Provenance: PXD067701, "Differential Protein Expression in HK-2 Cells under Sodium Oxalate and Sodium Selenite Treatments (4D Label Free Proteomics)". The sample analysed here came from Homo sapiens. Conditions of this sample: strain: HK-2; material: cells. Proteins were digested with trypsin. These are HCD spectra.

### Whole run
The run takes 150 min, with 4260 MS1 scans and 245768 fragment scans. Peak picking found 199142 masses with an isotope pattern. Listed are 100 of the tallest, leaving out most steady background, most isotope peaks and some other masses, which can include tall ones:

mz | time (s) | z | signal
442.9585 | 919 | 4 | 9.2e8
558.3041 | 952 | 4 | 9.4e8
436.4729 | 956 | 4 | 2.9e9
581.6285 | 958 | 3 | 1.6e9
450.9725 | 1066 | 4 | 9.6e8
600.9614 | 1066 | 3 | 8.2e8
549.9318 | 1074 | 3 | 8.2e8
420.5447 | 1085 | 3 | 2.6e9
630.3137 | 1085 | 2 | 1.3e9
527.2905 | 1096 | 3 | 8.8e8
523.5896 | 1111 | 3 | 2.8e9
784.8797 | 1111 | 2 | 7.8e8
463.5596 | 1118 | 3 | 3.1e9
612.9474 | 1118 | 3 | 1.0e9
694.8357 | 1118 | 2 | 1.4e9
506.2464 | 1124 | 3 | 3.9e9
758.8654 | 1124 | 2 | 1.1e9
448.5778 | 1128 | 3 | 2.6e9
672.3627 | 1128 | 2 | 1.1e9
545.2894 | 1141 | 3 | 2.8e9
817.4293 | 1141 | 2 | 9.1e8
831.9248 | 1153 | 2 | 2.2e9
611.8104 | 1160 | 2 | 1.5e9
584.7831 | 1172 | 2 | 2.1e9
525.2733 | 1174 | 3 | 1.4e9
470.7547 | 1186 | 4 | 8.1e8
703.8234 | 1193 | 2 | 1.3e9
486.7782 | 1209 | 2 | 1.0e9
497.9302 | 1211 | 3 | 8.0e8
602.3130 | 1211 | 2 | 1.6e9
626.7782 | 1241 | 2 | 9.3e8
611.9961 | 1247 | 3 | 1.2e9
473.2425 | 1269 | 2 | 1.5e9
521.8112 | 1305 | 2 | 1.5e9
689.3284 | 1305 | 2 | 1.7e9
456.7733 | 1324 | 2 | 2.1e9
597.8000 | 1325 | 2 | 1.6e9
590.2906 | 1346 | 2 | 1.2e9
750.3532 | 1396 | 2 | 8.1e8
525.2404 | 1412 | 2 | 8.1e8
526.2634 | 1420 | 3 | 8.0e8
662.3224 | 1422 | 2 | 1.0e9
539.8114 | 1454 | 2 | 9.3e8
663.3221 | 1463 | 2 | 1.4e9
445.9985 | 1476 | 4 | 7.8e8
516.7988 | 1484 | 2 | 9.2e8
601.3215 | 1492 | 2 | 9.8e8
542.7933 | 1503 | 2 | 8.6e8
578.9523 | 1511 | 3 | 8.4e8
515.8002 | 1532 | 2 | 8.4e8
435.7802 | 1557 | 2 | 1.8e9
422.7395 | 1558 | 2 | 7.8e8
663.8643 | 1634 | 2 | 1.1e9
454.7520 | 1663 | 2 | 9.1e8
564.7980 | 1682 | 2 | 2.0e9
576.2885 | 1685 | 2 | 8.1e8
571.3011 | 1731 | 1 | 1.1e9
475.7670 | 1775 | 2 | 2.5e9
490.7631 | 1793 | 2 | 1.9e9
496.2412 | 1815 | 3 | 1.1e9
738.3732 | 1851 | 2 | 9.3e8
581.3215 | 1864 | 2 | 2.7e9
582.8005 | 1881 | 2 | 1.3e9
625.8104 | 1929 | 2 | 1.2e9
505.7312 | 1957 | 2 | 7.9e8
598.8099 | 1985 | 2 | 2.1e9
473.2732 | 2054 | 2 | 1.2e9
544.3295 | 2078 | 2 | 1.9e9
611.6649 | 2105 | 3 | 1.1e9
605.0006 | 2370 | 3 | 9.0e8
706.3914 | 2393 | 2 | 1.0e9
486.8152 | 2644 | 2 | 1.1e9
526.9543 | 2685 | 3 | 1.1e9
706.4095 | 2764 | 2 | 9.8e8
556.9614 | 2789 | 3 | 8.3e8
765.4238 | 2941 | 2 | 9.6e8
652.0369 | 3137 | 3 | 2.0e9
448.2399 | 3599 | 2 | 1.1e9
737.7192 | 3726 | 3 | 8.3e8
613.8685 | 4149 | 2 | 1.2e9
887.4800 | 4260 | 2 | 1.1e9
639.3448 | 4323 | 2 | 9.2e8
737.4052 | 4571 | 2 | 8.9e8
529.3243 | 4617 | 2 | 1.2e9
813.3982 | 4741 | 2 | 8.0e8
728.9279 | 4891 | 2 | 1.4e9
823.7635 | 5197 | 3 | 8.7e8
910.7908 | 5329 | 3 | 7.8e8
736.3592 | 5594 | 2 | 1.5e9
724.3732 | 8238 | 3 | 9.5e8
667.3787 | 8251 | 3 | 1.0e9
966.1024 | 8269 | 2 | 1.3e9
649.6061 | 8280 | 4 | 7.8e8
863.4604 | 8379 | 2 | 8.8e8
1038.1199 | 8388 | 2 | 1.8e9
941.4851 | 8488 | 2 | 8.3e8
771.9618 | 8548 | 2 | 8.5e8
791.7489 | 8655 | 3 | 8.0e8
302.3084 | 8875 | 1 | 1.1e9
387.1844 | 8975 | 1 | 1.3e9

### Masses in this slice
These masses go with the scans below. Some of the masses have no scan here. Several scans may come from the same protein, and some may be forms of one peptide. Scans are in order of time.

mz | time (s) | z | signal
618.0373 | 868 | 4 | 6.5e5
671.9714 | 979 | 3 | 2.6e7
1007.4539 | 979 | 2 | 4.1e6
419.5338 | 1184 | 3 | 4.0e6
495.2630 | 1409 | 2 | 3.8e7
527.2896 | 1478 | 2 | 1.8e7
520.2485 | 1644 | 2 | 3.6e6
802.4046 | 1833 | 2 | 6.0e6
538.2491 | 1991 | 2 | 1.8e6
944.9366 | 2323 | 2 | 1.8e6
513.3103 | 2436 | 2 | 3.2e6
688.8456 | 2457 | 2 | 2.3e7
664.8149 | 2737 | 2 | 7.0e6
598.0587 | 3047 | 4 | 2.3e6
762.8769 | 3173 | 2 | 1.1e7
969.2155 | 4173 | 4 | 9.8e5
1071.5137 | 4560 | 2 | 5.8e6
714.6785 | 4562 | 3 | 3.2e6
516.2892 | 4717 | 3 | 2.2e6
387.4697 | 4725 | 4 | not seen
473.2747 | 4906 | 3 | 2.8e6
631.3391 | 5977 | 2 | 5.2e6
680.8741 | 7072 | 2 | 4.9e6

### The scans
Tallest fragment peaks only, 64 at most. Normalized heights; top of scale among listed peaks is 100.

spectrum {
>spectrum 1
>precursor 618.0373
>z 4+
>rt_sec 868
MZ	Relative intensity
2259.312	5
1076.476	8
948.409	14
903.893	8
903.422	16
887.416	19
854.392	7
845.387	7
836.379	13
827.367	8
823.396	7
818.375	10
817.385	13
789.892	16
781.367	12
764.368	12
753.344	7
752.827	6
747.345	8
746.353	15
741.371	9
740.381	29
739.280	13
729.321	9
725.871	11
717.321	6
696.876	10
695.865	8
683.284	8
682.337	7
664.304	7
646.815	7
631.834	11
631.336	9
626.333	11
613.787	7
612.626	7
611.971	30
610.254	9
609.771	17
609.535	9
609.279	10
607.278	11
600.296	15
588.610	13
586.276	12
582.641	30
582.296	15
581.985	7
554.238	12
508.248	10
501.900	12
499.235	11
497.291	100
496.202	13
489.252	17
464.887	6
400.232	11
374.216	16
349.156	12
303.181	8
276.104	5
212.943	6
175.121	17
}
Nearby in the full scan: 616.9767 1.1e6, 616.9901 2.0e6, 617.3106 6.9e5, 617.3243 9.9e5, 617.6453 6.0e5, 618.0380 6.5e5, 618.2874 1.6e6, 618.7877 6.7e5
Leading candidate: QGNRDENQSINHQMAQEDAQR (fairly confident, 90%)
Source protein: Annexin A7 (ANXA7, P20073)
Annotation: 175.121: y1 | 303.181: y2 | 374.216: y3 | 489.252: y4 | 746.353: y6 | 817.385: y7 | 948.409: y8 | 1076.476: y9 | 607.278: y10²⁺ | 664.304: y11²⁺ | 764.368: y13²⁺ | 729.321: y6-NH3 | 554.238: b5-NH3 | 683.284: b6-NH3 | 752.827: b13-NH3²⁺ | 613.787: parent-NH3⁴⁺

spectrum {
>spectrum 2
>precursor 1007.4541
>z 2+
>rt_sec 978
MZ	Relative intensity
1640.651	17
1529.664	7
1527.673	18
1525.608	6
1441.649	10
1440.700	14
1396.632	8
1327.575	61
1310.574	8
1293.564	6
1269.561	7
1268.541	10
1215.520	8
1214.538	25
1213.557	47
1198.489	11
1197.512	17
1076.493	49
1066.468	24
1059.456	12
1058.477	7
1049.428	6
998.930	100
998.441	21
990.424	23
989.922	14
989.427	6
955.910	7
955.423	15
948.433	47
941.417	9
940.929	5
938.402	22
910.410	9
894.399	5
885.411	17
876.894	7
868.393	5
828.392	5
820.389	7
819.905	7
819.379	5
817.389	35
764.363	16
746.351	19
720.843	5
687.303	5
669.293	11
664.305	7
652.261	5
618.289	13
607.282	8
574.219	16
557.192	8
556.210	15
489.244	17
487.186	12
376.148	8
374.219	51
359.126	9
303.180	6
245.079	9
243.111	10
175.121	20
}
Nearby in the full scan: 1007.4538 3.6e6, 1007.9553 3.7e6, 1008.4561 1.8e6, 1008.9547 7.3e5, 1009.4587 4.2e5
Compared with scan 1, this peptide measures about 455.23 Da lighter. Recurring here: that scan's y3, y4, y6, y7, y9, y10²⁺, y11²⁺ and y13²⁺.
Leading candidate: DENQSINHQMAQEDAQR (confident, 99%)
Source protein: Annexin A7 (ANXA7, P20073)
Annotation: 175.121: y1 | 303.180: y2 | 374.219: y3 | 489.244: y4 | 618.289: y5 | 746.351: y6 | 817.389: y7 | 948.433: y8 | 1076.493: y9 | 1213.557: y10 | 607.282: y10²⁺ | 1327.575: y11 | 664.305: y11²⁺ | 1440.700: y12 | 720.843: y12²⁺ | 764.363: y13²⁺ | 828.392: y14²⁺ | 885.411: y15²⁺ | 245.079: b2 | 359.126: b3 | 487.186: b4 | 574.219: b5 | 687.303: b6 | 938.402: b8 | 1066.468: b9 | 1197.512: b10 | 1268.541: b11 | 1396.632: b12 | 1640.651: b14 | 1058.477: y9-H2O | 1059.456: y9-NH3 | 1310.574: y11-NH3 | 819.379: y14-H2O²⁺ | 876.894: y15-NH3²⁺ | 940.929: y16-H2O²⁺ | 941.417: y16-NH3²⁺ | 556.210: b5-H2O | 557.192: b5-NH3 | 669.293: b6-H2O | 1049.428: b9-NH3 | 910.410: a8 | 998.441: parent-H2O²⁺ | 998.930: parent-NH3²⁺ | 243.111: int. NQ

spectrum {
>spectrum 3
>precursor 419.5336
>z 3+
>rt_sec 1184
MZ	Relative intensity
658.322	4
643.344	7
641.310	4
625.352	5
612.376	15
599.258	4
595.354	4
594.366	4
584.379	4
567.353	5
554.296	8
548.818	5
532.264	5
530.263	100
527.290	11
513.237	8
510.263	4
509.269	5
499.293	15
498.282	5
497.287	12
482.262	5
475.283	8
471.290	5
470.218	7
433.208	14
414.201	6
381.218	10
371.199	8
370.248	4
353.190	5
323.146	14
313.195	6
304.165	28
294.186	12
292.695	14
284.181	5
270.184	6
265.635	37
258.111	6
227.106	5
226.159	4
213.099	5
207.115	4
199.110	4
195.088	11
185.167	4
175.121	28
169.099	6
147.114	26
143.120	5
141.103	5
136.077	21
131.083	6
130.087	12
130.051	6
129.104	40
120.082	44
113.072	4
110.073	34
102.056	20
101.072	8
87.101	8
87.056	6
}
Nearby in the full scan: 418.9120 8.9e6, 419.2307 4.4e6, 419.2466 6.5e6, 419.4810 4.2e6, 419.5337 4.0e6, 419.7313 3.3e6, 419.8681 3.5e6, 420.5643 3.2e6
Leading candidate: GHQFENYSFK (confident, 99%)
Source protein: Insulin-like growth factor 2 mRNA-binding protein 2 (IGF2BP2, Q9Y6M1)
Annotation: 147.114: y1 | 294.186: y2 | 381.218: y3 | 658.322: y5 | 195.088: b2 | 323.146: b3 | 470.218: b4 | 599.258: b5 | 129.104: y1-H2O | 130.087: y1-NH3 | 87.056: imm. N | 101.072: imm. Q | 102.056: imm. E | 110.073: imm. H | 120.082: imm. F | 136.077: imm. Y

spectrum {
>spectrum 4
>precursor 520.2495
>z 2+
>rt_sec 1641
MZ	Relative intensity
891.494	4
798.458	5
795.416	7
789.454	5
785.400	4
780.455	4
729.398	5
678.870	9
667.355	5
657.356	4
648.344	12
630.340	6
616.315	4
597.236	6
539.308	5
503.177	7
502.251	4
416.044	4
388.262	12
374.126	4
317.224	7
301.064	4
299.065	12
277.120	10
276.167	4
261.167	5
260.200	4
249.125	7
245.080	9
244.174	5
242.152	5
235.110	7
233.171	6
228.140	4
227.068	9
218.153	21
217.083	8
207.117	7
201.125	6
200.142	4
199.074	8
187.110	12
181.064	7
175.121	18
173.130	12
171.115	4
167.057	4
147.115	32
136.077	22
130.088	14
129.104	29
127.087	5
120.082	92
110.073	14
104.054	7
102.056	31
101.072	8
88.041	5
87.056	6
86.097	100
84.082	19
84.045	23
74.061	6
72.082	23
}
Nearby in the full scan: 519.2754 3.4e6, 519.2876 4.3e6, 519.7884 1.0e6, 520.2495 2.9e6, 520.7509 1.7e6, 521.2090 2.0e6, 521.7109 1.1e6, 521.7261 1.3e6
Leading candidate: EDFEMAVAK (confident, 99%)
Source protein: 26S proteasome regulatory subunit 8 (PSMC5, P62195)
Annotation: 147.115: y1 | 218.153: y2 | 317.224: y3 | 388.262: y4 | 648.344: y6 | 795.416: y7 | 245.080: b2 | 129.104: y1-H2O | 130.088: y1-NH3 | 200.142: y2-H2O | 201.125: y2-NH3 | 630.340: y6-H2O | 227.068: b2-H2O | 102.056: a1 | 217.083: a2 | 242.152: int. AVA | 72.082: imm. V | 84.045: imm. E-H2O | 84.082: imm. K-NH3 | 88.041: imm. D | 104.054: imm. M | 120.082: imm. F

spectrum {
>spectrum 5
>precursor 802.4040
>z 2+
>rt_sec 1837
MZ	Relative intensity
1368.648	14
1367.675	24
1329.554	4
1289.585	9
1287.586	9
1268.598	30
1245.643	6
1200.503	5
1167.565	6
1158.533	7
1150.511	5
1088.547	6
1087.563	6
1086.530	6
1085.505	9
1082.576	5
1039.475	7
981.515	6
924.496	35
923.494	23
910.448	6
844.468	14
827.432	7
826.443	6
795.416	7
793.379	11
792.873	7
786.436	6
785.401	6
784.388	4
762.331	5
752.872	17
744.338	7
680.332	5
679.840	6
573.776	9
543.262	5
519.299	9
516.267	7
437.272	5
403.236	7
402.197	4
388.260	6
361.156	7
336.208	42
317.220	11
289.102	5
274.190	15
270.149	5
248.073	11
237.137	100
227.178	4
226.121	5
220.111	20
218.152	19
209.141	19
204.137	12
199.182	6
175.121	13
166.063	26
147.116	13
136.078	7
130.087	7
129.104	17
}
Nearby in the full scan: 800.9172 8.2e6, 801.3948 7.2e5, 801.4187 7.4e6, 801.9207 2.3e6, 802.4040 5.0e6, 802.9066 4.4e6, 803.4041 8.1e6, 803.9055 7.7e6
Compared with scan 4, this peptide measures about 564.31 Da heavier. The peaks in common include scan 4's y1, y2, y3, y4 and y7.
Leading candidate: VHVTQEDFEMAVAK (confident, 99%)
Source protein: 26S proteasome regulatory subunit 8 (PSMC5, P62195)
Annotation: 147.116: y1 | 218.152: y2 | 317.220: y3 | 388.260: y4 | 519.299: y5 | 795.416: y7 | 910.448: y8 | 1039.475: y9 | 1167.565: y10 | 1268.598: y11 | 1367.675: y12 | 752.872: y13²⁺ | 237.137: b2 | 336.208: b3 | 1085.505: b9 | 543.262: b9²⁺ | 1287.586: b11 | 129.104: y1-H2O | 130.087: y1-NH3 | 1150.511: y10-NH3 | 1368.648: b12-H2O | 209.141: a2

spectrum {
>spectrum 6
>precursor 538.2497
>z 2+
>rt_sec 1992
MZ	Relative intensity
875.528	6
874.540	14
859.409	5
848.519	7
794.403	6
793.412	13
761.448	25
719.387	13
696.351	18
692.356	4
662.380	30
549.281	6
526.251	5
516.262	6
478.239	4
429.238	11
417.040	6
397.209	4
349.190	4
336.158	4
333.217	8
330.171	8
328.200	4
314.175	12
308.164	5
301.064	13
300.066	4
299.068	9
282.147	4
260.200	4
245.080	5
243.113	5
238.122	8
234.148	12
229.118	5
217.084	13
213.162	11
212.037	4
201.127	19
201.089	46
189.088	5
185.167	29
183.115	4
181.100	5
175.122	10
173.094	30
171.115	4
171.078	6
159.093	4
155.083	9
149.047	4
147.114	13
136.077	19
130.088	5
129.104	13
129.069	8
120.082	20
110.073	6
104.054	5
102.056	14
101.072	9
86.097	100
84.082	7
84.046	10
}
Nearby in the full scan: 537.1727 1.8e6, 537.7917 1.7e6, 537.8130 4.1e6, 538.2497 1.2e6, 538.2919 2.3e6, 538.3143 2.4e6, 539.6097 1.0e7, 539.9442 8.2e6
Leading candidate: TDYFAEMAK (leaning, 80%)
Source protein: Probable rRNA-processing protein EBP2 (EBNA1BP2, Q99848), if the peptide is right
Annotation: 147.114: y1 | 349.190: y3 | 478.239: y4 | 549.281: y5 | 696.351: y6 | 859.409: y7 | 217.084: b2 | 129.104: y1-H2O | 130.088: y1-NH3 | 201.127: y2-NH3 | 189.088: a2 | 84.046: imm. E-H2O | 84.082: imm. K-NH3 | 102.056: imm. E | 104.054: imm. M | 120.082: imm. F | 136.077: imm. Y

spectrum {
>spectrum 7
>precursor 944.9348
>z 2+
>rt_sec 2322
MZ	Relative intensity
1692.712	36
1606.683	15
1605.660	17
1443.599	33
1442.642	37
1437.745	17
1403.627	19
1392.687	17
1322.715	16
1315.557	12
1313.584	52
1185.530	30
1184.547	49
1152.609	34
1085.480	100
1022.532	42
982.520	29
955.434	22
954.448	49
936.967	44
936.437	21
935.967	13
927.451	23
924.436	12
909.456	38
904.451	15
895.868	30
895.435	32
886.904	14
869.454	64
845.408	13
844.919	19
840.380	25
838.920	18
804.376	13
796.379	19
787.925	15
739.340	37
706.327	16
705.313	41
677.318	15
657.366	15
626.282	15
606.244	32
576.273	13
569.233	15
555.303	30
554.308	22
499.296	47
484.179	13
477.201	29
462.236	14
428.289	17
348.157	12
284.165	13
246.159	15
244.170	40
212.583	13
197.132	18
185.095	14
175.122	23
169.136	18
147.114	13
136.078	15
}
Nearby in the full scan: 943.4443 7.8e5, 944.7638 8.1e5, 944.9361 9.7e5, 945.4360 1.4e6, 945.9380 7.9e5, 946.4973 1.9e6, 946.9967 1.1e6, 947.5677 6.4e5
Leading candidate: VPSYEEVMNTNYSEAR (confident, 99%)
Source protein: Transmembrane protein 51 (TMEM51, Q9NW97)
Annotation: 175.122: y1 | 246.159: y2 | 462.236: y4 | 739.340: y6 | 840.380: y7 | 954.448: y8 | 1085.480: y9 | 1184.547: y10 | 1313.584: y11 | 1442.642: y12 | 1605.660: y13 | 1692.712: y14 | 197.132: b2 | 284.165: b3 | 576.273: b5 | 705.313: b6 | 804.376: b7 | 169.136: a2 | 677.318: a6 | 936.437: parent-NH3²⁺ | 348.157: int. PSY | 477.201: int. PSYE | 606.244: int. PSYEE | 136.078: imm. Y

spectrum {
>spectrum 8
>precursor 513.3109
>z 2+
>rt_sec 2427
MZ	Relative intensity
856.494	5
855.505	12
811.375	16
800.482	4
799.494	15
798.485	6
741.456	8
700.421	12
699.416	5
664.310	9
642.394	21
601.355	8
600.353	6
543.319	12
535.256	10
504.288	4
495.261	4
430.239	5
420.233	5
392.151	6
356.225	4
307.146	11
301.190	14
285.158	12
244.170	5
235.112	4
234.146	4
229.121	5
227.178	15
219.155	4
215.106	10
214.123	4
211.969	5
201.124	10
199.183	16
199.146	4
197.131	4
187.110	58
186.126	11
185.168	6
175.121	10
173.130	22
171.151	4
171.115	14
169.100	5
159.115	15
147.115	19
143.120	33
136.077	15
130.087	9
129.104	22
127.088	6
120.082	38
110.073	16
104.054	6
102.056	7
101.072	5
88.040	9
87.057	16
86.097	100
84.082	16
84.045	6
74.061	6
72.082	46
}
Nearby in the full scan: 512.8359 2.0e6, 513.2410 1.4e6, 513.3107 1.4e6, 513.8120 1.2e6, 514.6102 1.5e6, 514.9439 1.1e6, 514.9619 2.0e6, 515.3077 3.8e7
Leading candidate: GLNVVLEGPK (confident, 99%)
Source protein: Probable rRNA-processing protein EBP2 (EBNA1BP2, Q99848)
Annotation: 147.115: y1 | 244.170: y2 | 301.190: y3 | 430.239: y4 | 543.319: y5 | 642.394: y6 | 741.456: y7 | 855.505: y8 | 171.115: b2 | 285.158: b3 | 129.104: y1-H2O | 130.087: y1-NH3 | 143.120: a2 | 72.082: imm. V | 84.045: imm. E-H2O | 84.082: imm. K-NH3 | 86.097: imm. L/I | 87.057: imm. N | 102.056: imm. E

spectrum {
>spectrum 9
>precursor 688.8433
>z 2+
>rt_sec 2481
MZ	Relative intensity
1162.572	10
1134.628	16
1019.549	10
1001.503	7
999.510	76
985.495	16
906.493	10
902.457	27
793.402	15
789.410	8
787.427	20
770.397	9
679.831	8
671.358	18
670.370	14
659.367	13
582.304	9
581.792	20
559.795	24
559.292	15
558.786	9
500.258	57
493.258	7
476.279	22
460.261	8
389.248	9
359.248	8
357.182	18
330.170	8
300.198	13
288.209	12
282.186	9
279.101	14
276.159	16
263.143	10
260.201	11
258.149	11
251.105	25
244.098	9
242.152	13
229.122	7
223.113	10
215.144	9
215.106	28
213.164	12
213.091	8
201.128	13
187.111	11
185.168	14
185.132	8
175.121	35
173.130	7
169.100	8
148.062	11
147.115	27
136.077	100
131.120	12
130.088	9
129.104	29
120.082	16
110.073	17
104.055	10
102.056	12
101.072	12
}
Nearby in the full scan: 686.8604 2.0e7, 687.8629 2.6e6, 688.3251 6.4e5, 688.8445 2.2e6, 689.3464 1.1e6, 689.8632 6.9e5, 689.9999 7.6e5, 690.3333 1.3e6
Leading candidate: VDYPDQNWAIR (confident, 99%)
Source protein: Insulin-like growth factor 2 mRNA-binding protein 2 (IGF2BP2, Q9Y6M1)
Annotation: 175.121: y1 | 288.209: y2 | 359.248: y3 | 659.367: y5 | 787.427: y6 | 902.457: y7 | 999.510: y8 | 500.258: y8²⁺ | 1162.572: y9 | 581.792: y9²⁺ | 215.106: b2 | 770.397: y6-NH3 | 187.111: a2 | 679.831: parent-H2O²⁺ | 101.072: imm. Q | 136.077: imm. Y

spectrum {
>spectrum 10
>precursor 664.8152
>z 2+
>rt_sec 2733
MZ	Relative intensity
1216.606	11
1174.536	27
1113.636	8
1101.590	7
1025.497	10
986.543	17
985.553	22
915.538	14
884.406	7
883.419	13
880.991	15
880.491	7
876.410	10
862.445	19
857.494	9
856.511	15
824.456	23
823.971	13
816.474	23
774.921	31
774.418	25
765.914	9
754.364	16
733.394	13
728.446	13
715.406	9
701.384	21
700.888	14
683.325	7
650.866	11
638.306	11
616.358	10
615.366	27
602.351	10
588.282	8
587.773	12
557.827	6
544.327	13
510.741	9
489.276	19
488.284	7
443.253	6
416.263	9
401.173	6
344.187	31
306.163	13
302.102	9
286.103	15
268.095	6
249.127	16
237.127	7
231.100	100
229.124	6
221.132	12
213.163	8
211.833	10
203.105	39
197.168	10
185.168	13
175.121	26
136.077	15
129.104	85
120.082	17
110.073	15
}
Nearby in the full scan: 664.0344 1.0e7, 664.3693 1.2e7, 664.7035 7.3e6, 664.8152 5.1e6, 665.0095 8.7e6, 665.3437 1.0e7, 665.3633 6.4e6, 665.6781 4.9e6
Leading candidate: DSTYEMIGGLDK (fairly confident, 90%)
Source protein: 26S proteasome regulatory subunit 8 (PSMC5, P62195)
Annotation: 489.276: y5 | 602.351: y6 | 733.394: y7 | 862.445: y8 | 1025.497: y9 | 129.104: y1-H2O | 286.103: b3-H2O | 136.077: imm. Y

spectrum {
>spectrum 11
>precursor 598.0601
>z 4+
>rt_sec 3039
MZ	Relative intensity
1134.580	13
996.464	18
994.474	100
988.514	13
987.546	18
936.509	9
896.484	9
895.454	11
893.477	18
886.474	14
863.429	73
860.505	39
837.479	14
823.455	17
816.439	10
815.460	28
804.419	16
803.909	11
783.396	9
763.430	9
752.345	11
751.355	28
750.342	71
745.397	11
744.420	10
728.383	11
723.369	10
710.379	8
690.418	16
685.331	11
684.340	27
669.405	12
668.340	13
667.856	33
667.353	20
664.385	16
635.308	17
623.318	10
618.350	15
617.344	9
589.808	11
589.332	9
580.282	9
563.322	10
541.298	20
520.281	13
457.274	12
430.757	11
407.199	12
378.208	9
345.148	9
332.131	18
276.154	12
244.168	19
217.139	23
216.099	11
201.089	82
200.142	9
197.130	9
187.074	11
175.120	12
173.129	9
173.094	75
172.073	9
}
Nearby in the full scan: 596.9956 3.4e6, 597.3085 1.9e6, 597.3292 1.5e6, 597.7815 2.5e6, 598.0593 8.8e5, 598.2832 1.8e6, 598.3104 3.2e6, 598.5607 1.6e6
Leading candidate: AKGPSENVSQEQFTASMSHLLK (fairly confident, 90%)
Source protein: MTOR-associated protein MEAK7 (MEAK7, Q6P9B6)
Annotation: 815.460: y7 | 886.474: y8 | 987.546: y9 | 1134.580: y10 | 803.909: y14²⁺ | 200.142: b2 | 684.340: b7 | 783.396: b8 | 752.345: b14²⁺ | 623.318: y11-NH3²⁺

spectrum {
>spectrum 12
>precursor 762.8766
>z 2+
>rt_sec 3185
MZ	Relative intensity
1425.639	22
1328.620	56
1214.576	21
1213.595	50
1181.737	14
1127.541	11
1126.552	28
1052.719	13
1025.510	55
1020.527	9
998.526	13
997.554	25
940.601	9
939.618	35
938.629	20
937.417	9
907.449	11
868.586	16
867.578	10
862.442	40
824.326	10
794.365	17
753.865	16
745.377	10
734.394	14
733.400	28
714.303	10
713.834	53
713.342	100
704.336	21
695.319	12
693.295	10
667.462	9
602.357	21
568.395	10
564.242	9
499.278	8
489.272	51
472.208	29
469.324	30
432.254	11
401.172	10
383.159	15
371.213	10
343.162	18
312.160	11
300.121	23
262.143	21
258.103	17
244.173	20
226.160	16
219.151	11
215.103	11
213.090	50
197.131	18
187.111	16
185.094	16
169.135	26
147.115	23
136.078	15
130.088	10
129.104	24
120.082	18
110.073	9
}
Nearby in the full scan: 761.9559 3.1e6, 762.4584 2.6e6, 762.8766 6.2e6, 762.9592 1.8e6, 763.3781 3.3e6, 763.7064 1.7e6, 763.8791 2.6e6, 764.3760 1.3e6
Compared with scan 10, the neutral mass is about 196.12 Da heavier. Recurring here: scan 10's y5, y6, y7, y8 and y9.
Leading candidate: VPDSTYEMIGGLDK (confident, 99%)
Source protein: 26S proteasome regulatory subunit 8 (PSMC5, P62195)
Annotation: 147.115: y1 | 262.143: y2 | 432.254: y4 | 489.272: y5 | 602.357: y6 | 733.400: y7 | 862.442: y8 | 1025.510: y9 | 1126.552: y10 | 1213.595: y11 | 1328.620: y12 | 713.342: y13²⁺ | 197.131: b2 | 312.160: b3 | 129.104: y1-H2O | 130.088: y1-NH3 | 704.336: y13-H2O²⁺ | 169.135: a2 | 753.865: parent-H2O²⁺ | 185.094: int. PD-CO | 213.090: int. PD | 300.121: int. PDS | 401.172: int. PDST | 136.078: imm. Y

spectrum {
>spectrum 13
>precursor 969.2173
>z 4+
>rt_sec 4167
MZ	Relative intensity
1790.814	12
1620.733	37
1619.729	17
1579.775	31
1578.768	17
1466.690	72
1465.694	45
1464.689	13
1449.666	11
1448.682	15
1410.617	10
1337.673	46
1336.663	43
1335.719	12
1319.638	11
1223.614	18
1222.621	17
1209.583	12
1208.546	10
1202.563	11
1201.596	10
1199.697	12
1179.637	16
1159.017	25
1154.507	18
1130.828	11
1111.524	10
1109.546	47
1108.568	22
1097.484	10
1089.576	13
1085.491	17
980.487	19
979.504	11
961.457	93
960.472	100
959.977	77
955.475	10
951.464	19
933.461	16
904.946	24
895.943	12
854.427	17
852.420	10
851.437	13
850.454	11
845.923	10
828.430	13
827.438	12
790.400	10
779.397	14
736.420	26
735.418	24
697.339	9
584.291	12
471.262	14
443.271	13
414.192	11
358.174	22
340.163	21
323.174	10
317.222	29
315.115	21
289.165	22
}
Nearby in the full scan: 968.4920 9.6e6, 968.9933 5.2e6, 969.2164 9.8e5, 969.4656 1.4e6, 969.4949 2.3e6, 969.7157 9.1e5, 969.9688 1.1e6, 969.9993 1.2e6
Leading candidate: GPC(cam)VAVLEDHDKHVFGGFASC(cam)SWEVKPQFQGDNR (tentative, 60%)
Source protein: MTOR-associated protein MEAK7 (MEAK7, Q6P9B6), if the peptide is right
Annotation: 289.165: y2 | 961.457: y8 | 1085.491: y19²⁺ | 1159.017: y20²⁺ | 315.115: b3 | 584.291: b6 | 1448.682: b26-NH3²⁺
Likely interfering peptide: AGTQIENIEEDFRDGLK, 2+, precursor 967.99. Ions: 317.222: y3 | 358.174: b4 | 471.262: b5 | 735.418: y6 | 827.438: b8 | 850.454: y7

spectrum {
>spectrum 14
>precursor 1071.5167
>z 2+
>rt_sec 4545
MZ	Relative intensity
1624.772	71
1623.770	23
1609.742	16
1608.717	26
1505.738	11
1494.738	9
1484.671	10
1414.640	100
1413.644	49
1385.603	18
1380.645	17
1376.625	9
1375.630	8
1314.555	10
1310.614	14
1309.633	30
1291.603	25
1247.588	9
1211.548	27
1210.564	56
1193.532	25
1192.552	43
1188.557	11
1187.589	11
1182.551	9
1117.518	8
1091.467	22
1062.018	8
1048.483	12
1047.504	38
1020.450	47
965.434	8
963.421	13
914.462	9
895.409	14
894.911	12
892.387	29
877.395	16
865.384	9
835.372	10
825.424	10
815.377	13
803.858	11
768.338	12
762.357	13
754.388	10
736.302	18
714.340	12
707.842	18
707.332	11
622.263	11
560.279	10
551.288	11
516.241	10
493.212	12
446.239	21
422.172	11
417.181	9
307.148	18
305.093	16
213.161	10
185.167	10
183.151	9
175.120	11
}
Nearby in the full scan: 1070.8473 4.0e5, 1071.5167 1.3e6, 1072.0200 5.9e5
Leading candidate: ETFGVNNAVYGIDAMNPSSR (confident, 99%)
Source protein: Eukaryotic translation initiation factor 3 subunit J (EIF3J, O75822)
Annotation: 175.120: y1 | 446.239: y4 | 560.279: y5 | 877.395: y8 | 1047.504: y10 | 1210.564: y11 | 1309.633: y12 | 1494.738: y14 | 1608.717: y15 | 762.357: b7 | 1380.645: b13 | 1192.552: y11-H2O | 1193.532: y11-NH3 | 1291.603: y12-H2O | 417.181: b4-H2O | 516.241: b5-H2O | 815.377: b8-H2O | 914.462: b9-H2O | 1247.588: b12-H2O

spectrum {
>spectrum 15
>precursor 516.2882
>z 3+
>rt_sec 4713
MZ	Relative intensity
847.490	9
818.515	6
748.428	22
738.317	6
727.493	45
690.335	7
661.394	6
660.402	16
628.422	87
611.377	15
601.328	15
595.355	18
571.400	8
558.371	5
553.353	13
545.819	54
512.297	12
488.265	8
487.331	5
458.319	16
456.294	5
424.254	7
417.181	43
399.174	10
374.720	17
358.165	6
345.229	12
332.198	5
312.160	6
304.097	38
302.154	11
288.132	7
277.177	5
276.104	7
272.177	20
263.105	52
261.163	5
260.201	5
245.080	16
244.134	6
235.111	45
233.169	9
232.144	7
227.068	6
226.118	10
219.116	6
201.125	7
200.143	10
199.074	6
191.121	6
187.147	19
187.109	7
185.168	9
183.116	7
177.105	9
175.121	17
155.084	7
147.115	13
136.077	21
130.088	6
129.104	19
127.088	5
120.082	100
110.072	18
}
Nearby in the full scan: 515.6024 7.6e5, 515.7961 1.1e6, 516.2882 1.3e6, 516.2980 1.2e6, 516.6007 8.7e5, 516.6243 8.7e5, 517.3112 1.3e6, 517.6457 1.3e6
Leading candidate: EDLVGSVVHVLSHR (confident, 99%)
Source protein: MTOR-associated protein MEAK7 (MEAK7, Q6P9B6)
Annotation: 175.121: y1 | 512.297: y4 | 611.377: y5 | 748.428: y6 | 374.720: y6²⁺ | 847.490: y7 | 424.254: y7²⁺ | 545.819: y10²⁺ | 595.355: y11²⁺ | 245.080: b2 | 358.165: b3 | 227.068: b2-H2O | 110.072: imm. H

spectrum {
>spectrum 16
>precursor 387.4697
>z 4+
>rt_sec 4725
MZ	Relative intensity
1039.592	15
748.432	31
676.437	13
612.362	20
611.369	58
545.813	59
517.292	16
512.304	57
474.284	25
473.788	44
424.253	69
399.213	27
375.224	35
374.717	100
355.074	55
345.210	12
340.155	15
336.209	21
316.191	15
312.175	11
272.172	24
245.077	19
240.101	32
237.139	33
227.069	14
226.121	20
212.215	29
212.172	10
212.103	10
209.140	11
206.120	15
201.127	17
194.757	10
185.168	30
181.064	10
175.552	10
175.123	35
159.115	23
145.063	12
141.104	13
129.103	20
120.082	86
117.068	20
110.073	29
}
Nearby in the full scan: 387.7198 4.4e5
Same neutral mass as scan 15, at another charge and at about the same time. Shared peaks include scan 15's b2, y1, y4, y5, y6, y6²⁺, y7²⁺ and y10²⁺.
Leading candidate: EDLVGSVVHVLSHR (confident, 99%)
Source protein: MTOR-associated protein MEAK7 (MEAK7, Q6P9B6)
Annotation: 175.123: y1 | 312.175: y2 | 399.213: y3 | 512.304: y4 | 611.369: y5 | 748.432: y6 | 374.717: y6²⁺ | 424.253: y7²⁺ | 473.788: y8²⁺ | 316.191: y8³⁺ | 517.292: y9²⁺ | 345.210: y9³⁺ | 545.813: y10²⁺ | 245.077: b2 | 227.069: b2-H2O | 340.155: b3-H2O | 117.068: int. GS-CO | 145.063: int. GS | 110.073: imm. H

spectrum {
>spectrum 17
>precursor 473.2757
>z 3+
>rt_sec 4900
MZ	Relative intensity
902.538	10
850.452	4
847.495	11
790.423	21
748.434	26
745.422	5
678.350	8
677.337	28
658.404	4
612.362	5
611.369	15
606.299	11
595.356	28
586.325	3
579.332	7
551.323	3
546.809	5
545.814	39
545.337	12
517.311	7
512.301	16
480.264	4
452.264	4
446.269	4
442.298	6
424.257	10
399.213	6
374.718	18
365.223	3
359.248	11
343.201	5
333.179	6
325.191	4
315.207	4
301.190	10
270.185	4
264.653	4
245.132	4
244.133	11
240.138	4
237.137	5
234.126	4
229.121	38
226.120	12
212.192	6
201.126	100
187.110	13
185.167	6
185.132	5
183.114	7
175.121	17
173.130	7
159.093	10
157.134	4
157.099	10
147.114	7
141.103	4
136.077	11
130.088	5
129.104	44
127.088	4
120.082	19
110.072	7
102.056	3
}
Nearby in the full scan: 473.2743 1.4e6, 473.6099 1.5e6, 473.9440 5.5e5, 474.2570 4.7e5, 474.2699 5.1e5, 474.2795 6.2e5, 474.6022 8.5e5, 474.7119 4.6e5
Compared with scan 15, this peptide measures about 129.04 Da lighter. The peaks in common include that scan's y4, y5, y6, y6²⁺, y7, y7²⁺, y10²⁺ and y11²⁺. Shifted by that mass: scan 15's b3 to 229.121 (b2 here).
Leading candidate: DLVGSVVHVLSHR (confident, 99%)
Source protein: MTOR-associated protein MEAK7 (MEAK7, Q6P9B6)
Annotation: 175.121: y1 | 399.213: y3 | 512.301: y4 | 611.369: y5 | 748.434: y6 | 374.718: y6²⁺ | 847.495: y7 | 424.257: y7²⁺ | 517.311: y9²⁺ | 545.814: y10²⁺ | 595.356: y11²⁺ | 229.121: b2 | 201.126: a2 | 226.120: int. VGS-H2O | 244.133: int. VGS | 270.185: int. LVG | 343.201: int. VGSV | 110.072: imm. H

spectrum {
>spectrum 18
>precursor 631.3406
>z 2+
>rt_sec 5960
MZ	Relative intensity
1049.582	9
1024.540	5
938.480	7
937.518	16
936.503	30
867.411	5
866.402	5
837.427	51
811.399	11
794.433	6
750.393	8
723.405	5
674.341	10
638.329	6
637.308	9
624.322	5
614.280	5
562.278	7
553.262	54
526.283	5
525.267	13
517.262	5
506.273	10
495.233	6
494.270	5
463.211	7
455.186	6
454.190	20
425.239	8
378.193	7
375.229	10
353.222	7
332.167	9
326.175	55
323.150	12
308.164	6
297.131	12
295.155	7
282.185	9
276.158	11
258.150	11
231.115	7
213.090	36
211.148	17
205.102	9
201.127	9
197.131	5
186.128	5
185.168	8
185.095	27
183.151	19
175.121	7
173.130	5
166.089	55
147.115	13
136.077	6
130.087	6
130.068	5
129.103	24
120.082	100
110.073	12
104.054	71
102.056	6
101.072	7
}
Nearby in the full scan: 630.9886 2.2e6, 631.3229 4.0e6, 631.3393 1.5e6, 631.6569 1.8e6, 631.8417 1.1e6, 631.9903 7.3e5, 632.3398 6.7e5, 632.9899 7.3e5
Leading candidate: DPLVSLMMVEK (confident, 99%)
Source protein: 26S proteasome regulatory subunit 8 (PSMC5, P62195)
Annotation: 147.115: y1 | 276.158: y2 | 375.229: y3 | 506.273: y4 | 637.308: y5 | 750.393: y6 | 837.427: y7 | 936.503: y8 | 1049.582: y9 | 213.090: b2 | 326.175: b3 | 425.239: b4 | 129.103: y1-H2O | 130.087: y1-NH3 | 258.150: y2-H2O | 308.164: b3-H2O | 494.270: b5-H2O | 185.095: a2 | 332.167: int. SLM | 463.211: int. SLMM | 102.056: imm. E | 104.054: imm. M

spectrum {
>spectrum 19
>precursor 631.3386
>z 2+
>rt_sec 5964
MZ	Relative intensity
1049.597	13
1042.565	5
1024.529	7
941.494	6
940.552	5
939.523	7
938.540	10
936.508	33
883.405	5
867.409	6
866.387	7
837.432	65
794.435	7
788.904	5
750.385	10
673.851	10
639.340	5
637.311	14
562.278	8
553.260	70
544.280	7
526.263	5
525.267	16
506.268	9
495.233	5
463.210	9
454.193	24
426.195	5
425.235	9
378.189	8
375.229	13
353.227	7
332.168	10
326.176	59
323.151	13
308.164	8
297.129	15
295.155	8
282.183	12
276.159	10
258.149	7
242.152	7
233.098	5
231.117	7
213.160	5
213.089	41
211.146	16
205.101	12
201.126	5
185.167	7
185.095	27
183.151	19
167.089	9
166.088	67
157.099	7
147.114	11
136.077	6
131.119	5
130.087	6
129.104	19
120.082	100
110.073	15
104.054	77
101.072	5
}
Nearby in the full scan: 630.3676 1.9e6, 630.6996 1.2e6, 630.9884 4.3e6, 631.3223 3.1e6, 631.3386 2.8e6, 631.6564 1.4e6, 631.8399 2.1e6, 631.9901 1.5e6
Same precursor as scan 18 and at about the same time. Recurring here: that scan's y2, y3, y4, y5, y6, y7, y8 and y9.
Leading candidate: DPLVSLMMVEK (confident, 99%)
Source protein: 26S proteasome regulatory subunit 8 (PSMC5, P62195)
Annotation: 147.114: y1 | 276.159: y2 | 375.229: y3 | 506.268: y4 | 637.311: y5 | 750.385: y6 | 837.432: y7 | 936.508: y8 | 1049.597: y9 | 213.089: b2 | 326.176: b3 | 425.235: b4 | 129.104: y1-H2O | 130.087: y1-NH3 | 258.149: y2-H2O | 308.164: b3-H2O | 185.095: a2 | 332.168: int. SLM | 463.210: int. SLMM | 104.054: imm. M

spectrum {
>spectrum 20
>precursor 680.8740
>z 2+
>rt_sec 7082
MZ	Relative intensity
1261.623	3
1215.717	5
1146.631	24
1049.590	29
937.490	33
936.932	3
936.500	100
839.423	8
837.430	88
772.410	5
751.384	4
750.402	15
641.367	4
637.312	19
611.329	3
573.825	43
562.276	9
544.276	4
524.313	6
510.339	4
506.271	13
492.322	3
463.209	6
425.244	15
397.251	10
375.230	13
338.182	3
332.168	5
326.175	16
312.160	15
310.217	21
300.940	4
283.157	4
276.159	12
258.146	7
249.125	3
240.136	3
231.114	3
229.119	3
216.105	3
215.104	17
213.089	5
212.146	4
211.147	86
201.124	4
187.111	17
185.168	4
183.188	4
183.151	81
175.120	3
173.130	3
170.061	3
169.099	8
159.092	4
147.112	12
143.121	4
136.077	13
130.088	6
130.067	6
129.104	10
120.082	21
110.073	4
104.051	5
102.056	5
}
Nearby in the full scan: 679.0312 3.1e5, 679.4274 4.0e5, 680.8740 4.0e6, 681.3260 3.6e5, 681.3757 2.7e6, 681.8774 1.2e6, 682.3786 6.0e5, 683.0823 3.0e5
Relative to scan 18, the neutral mass is about 99.07 Da heavier. Shared peaks include that scan's y2, y3, y4, y5, y6, y7, y8 and y9. Moved by the same mass: scan 18's b2 to 312.160 (b3 here), b3 to 425.244 (b4 here), b4 to 524.313 (b5 here).
Leading candidate: VDPLVSLMMVEK (confident, 99%)
Source protein: 26S proteasome regulatory subunit 8 (PSMC5, P62195)
Annotation: 147.112: y1 | 276.159: y2 | 375.230: y3 | 506.271: y4 | 637.312: y5 | 750.402: y6 | 837.430: y7 | 936.500: y8 | 1049.590: y9 | 1146.631: y10 | 573.825: y10²⁺ | 215.104: b2 | 312.160: b3 | 425.244: b4 | 524.313: b5 | 129.104: y1-H2O | 130.088: y1-NH3 | 258.146: y2-H2O | 187.111: a2 | 397.251: a4 | 173.130: int. SL-CO | 183.151: int. PL-CO | 201.124: int. SL | 211.147: int. PL | 213.089: int. DP | 229.119: int. VE | 310.217: int. PLV | 326.175: int. DPL | 332.168: int. SLM | 463.209: int. SLMM | 102.056: imm. E | 104.051: imm. M

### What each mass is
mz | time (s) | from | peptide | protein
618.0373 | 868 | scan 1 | QGNRDENQSINHQMAQEDAQR | ANXA7
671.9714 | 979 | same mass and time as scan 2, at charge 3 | DENQSINHQMAQEDAQR | ANXA7
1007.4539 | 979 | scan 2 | DENQSINHQMAQEDAQR | ANXA7
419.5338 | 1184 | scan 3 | GHQFENYSFK | IGF2BP2
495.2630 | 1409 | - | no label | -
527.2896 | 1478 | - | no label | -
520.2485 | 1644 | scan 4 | EDFEMAVAK | PSMC5
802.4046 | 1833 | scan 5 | VHVTQEDFEMAVAK | PSMC5
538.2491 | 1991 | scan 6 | TDYFAEMAK (uncertain) | EBNA1BP2, if the peptide is right
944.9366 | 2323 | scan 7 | VPSYEEVMNTNYSEAR | TMEM51
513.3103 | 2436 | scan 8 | GLNVVLEGPK | EBNA1BP2
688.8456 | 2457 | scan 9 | VDYPDQNWAIR | IGF2BP2
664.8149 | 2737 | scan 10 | DSTYEMIGGLDK | PSMC5
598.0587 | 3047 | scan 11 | AKGPSENVSQEQFTASMSHLLK | MEAK7
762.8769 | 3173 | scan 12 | VPDSTYEMIGGLDK | PSMC5
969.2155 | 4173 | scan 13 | GPC(cam)VAVLEDHDKHVFGGFASC(cam)SWEVKPQFQGDNR (uncertain) | MEAK7, if the peptide is right
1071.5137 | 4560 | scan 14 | ETFGVNNAVYGIDAMNPSSR | EIF3J
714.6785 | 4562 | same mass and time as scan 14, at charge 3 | ETFGVNNAVYGIDAMNPSSR | EIF3J
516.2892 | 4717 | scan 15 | EDLVGSVVHVLSHR | MEAK7
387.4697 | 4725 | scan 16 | EDLVGSVVHVLSHR | MEAK7
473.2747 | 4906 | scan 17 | DLVGSVVHVLSHR | MEAK7
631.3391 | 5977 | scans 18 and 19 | DPLVSLMMVEK | PSMC5
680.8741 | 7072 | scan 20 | VDPLVSLMMVEK | PSMC5

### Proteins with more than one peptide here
- Scans 1 and 2: 2 peptides of Annexin A7 (ANXA7, P20073). These scans cover residues 328-348 of its 488 residues.
- Scans 3 and 9: 2 peptides of Insulin-like growth factor 2 mRNA-binding protein 2 (IGF2BP2, Q9Y6M1). These scans cover residues 43-53 and 142-151 of its 599 residues.
- Scans 4, 5, 10, 12, 18, 19 and 20: 6 peptides of 26S proteasome regulatory subunit 8 (PSMC5, P62195). These scans cover residues 131-156 and 376-389 of its 406 residues.
- Scans 11, 15, 16 and 17: 3 peptides of MTOR-associated protein MEAK7 (MEAK7, Q6P9B6). These scans cover residues 79-100 and 131-144 of its 456 residues. Scan 13 may belong here too.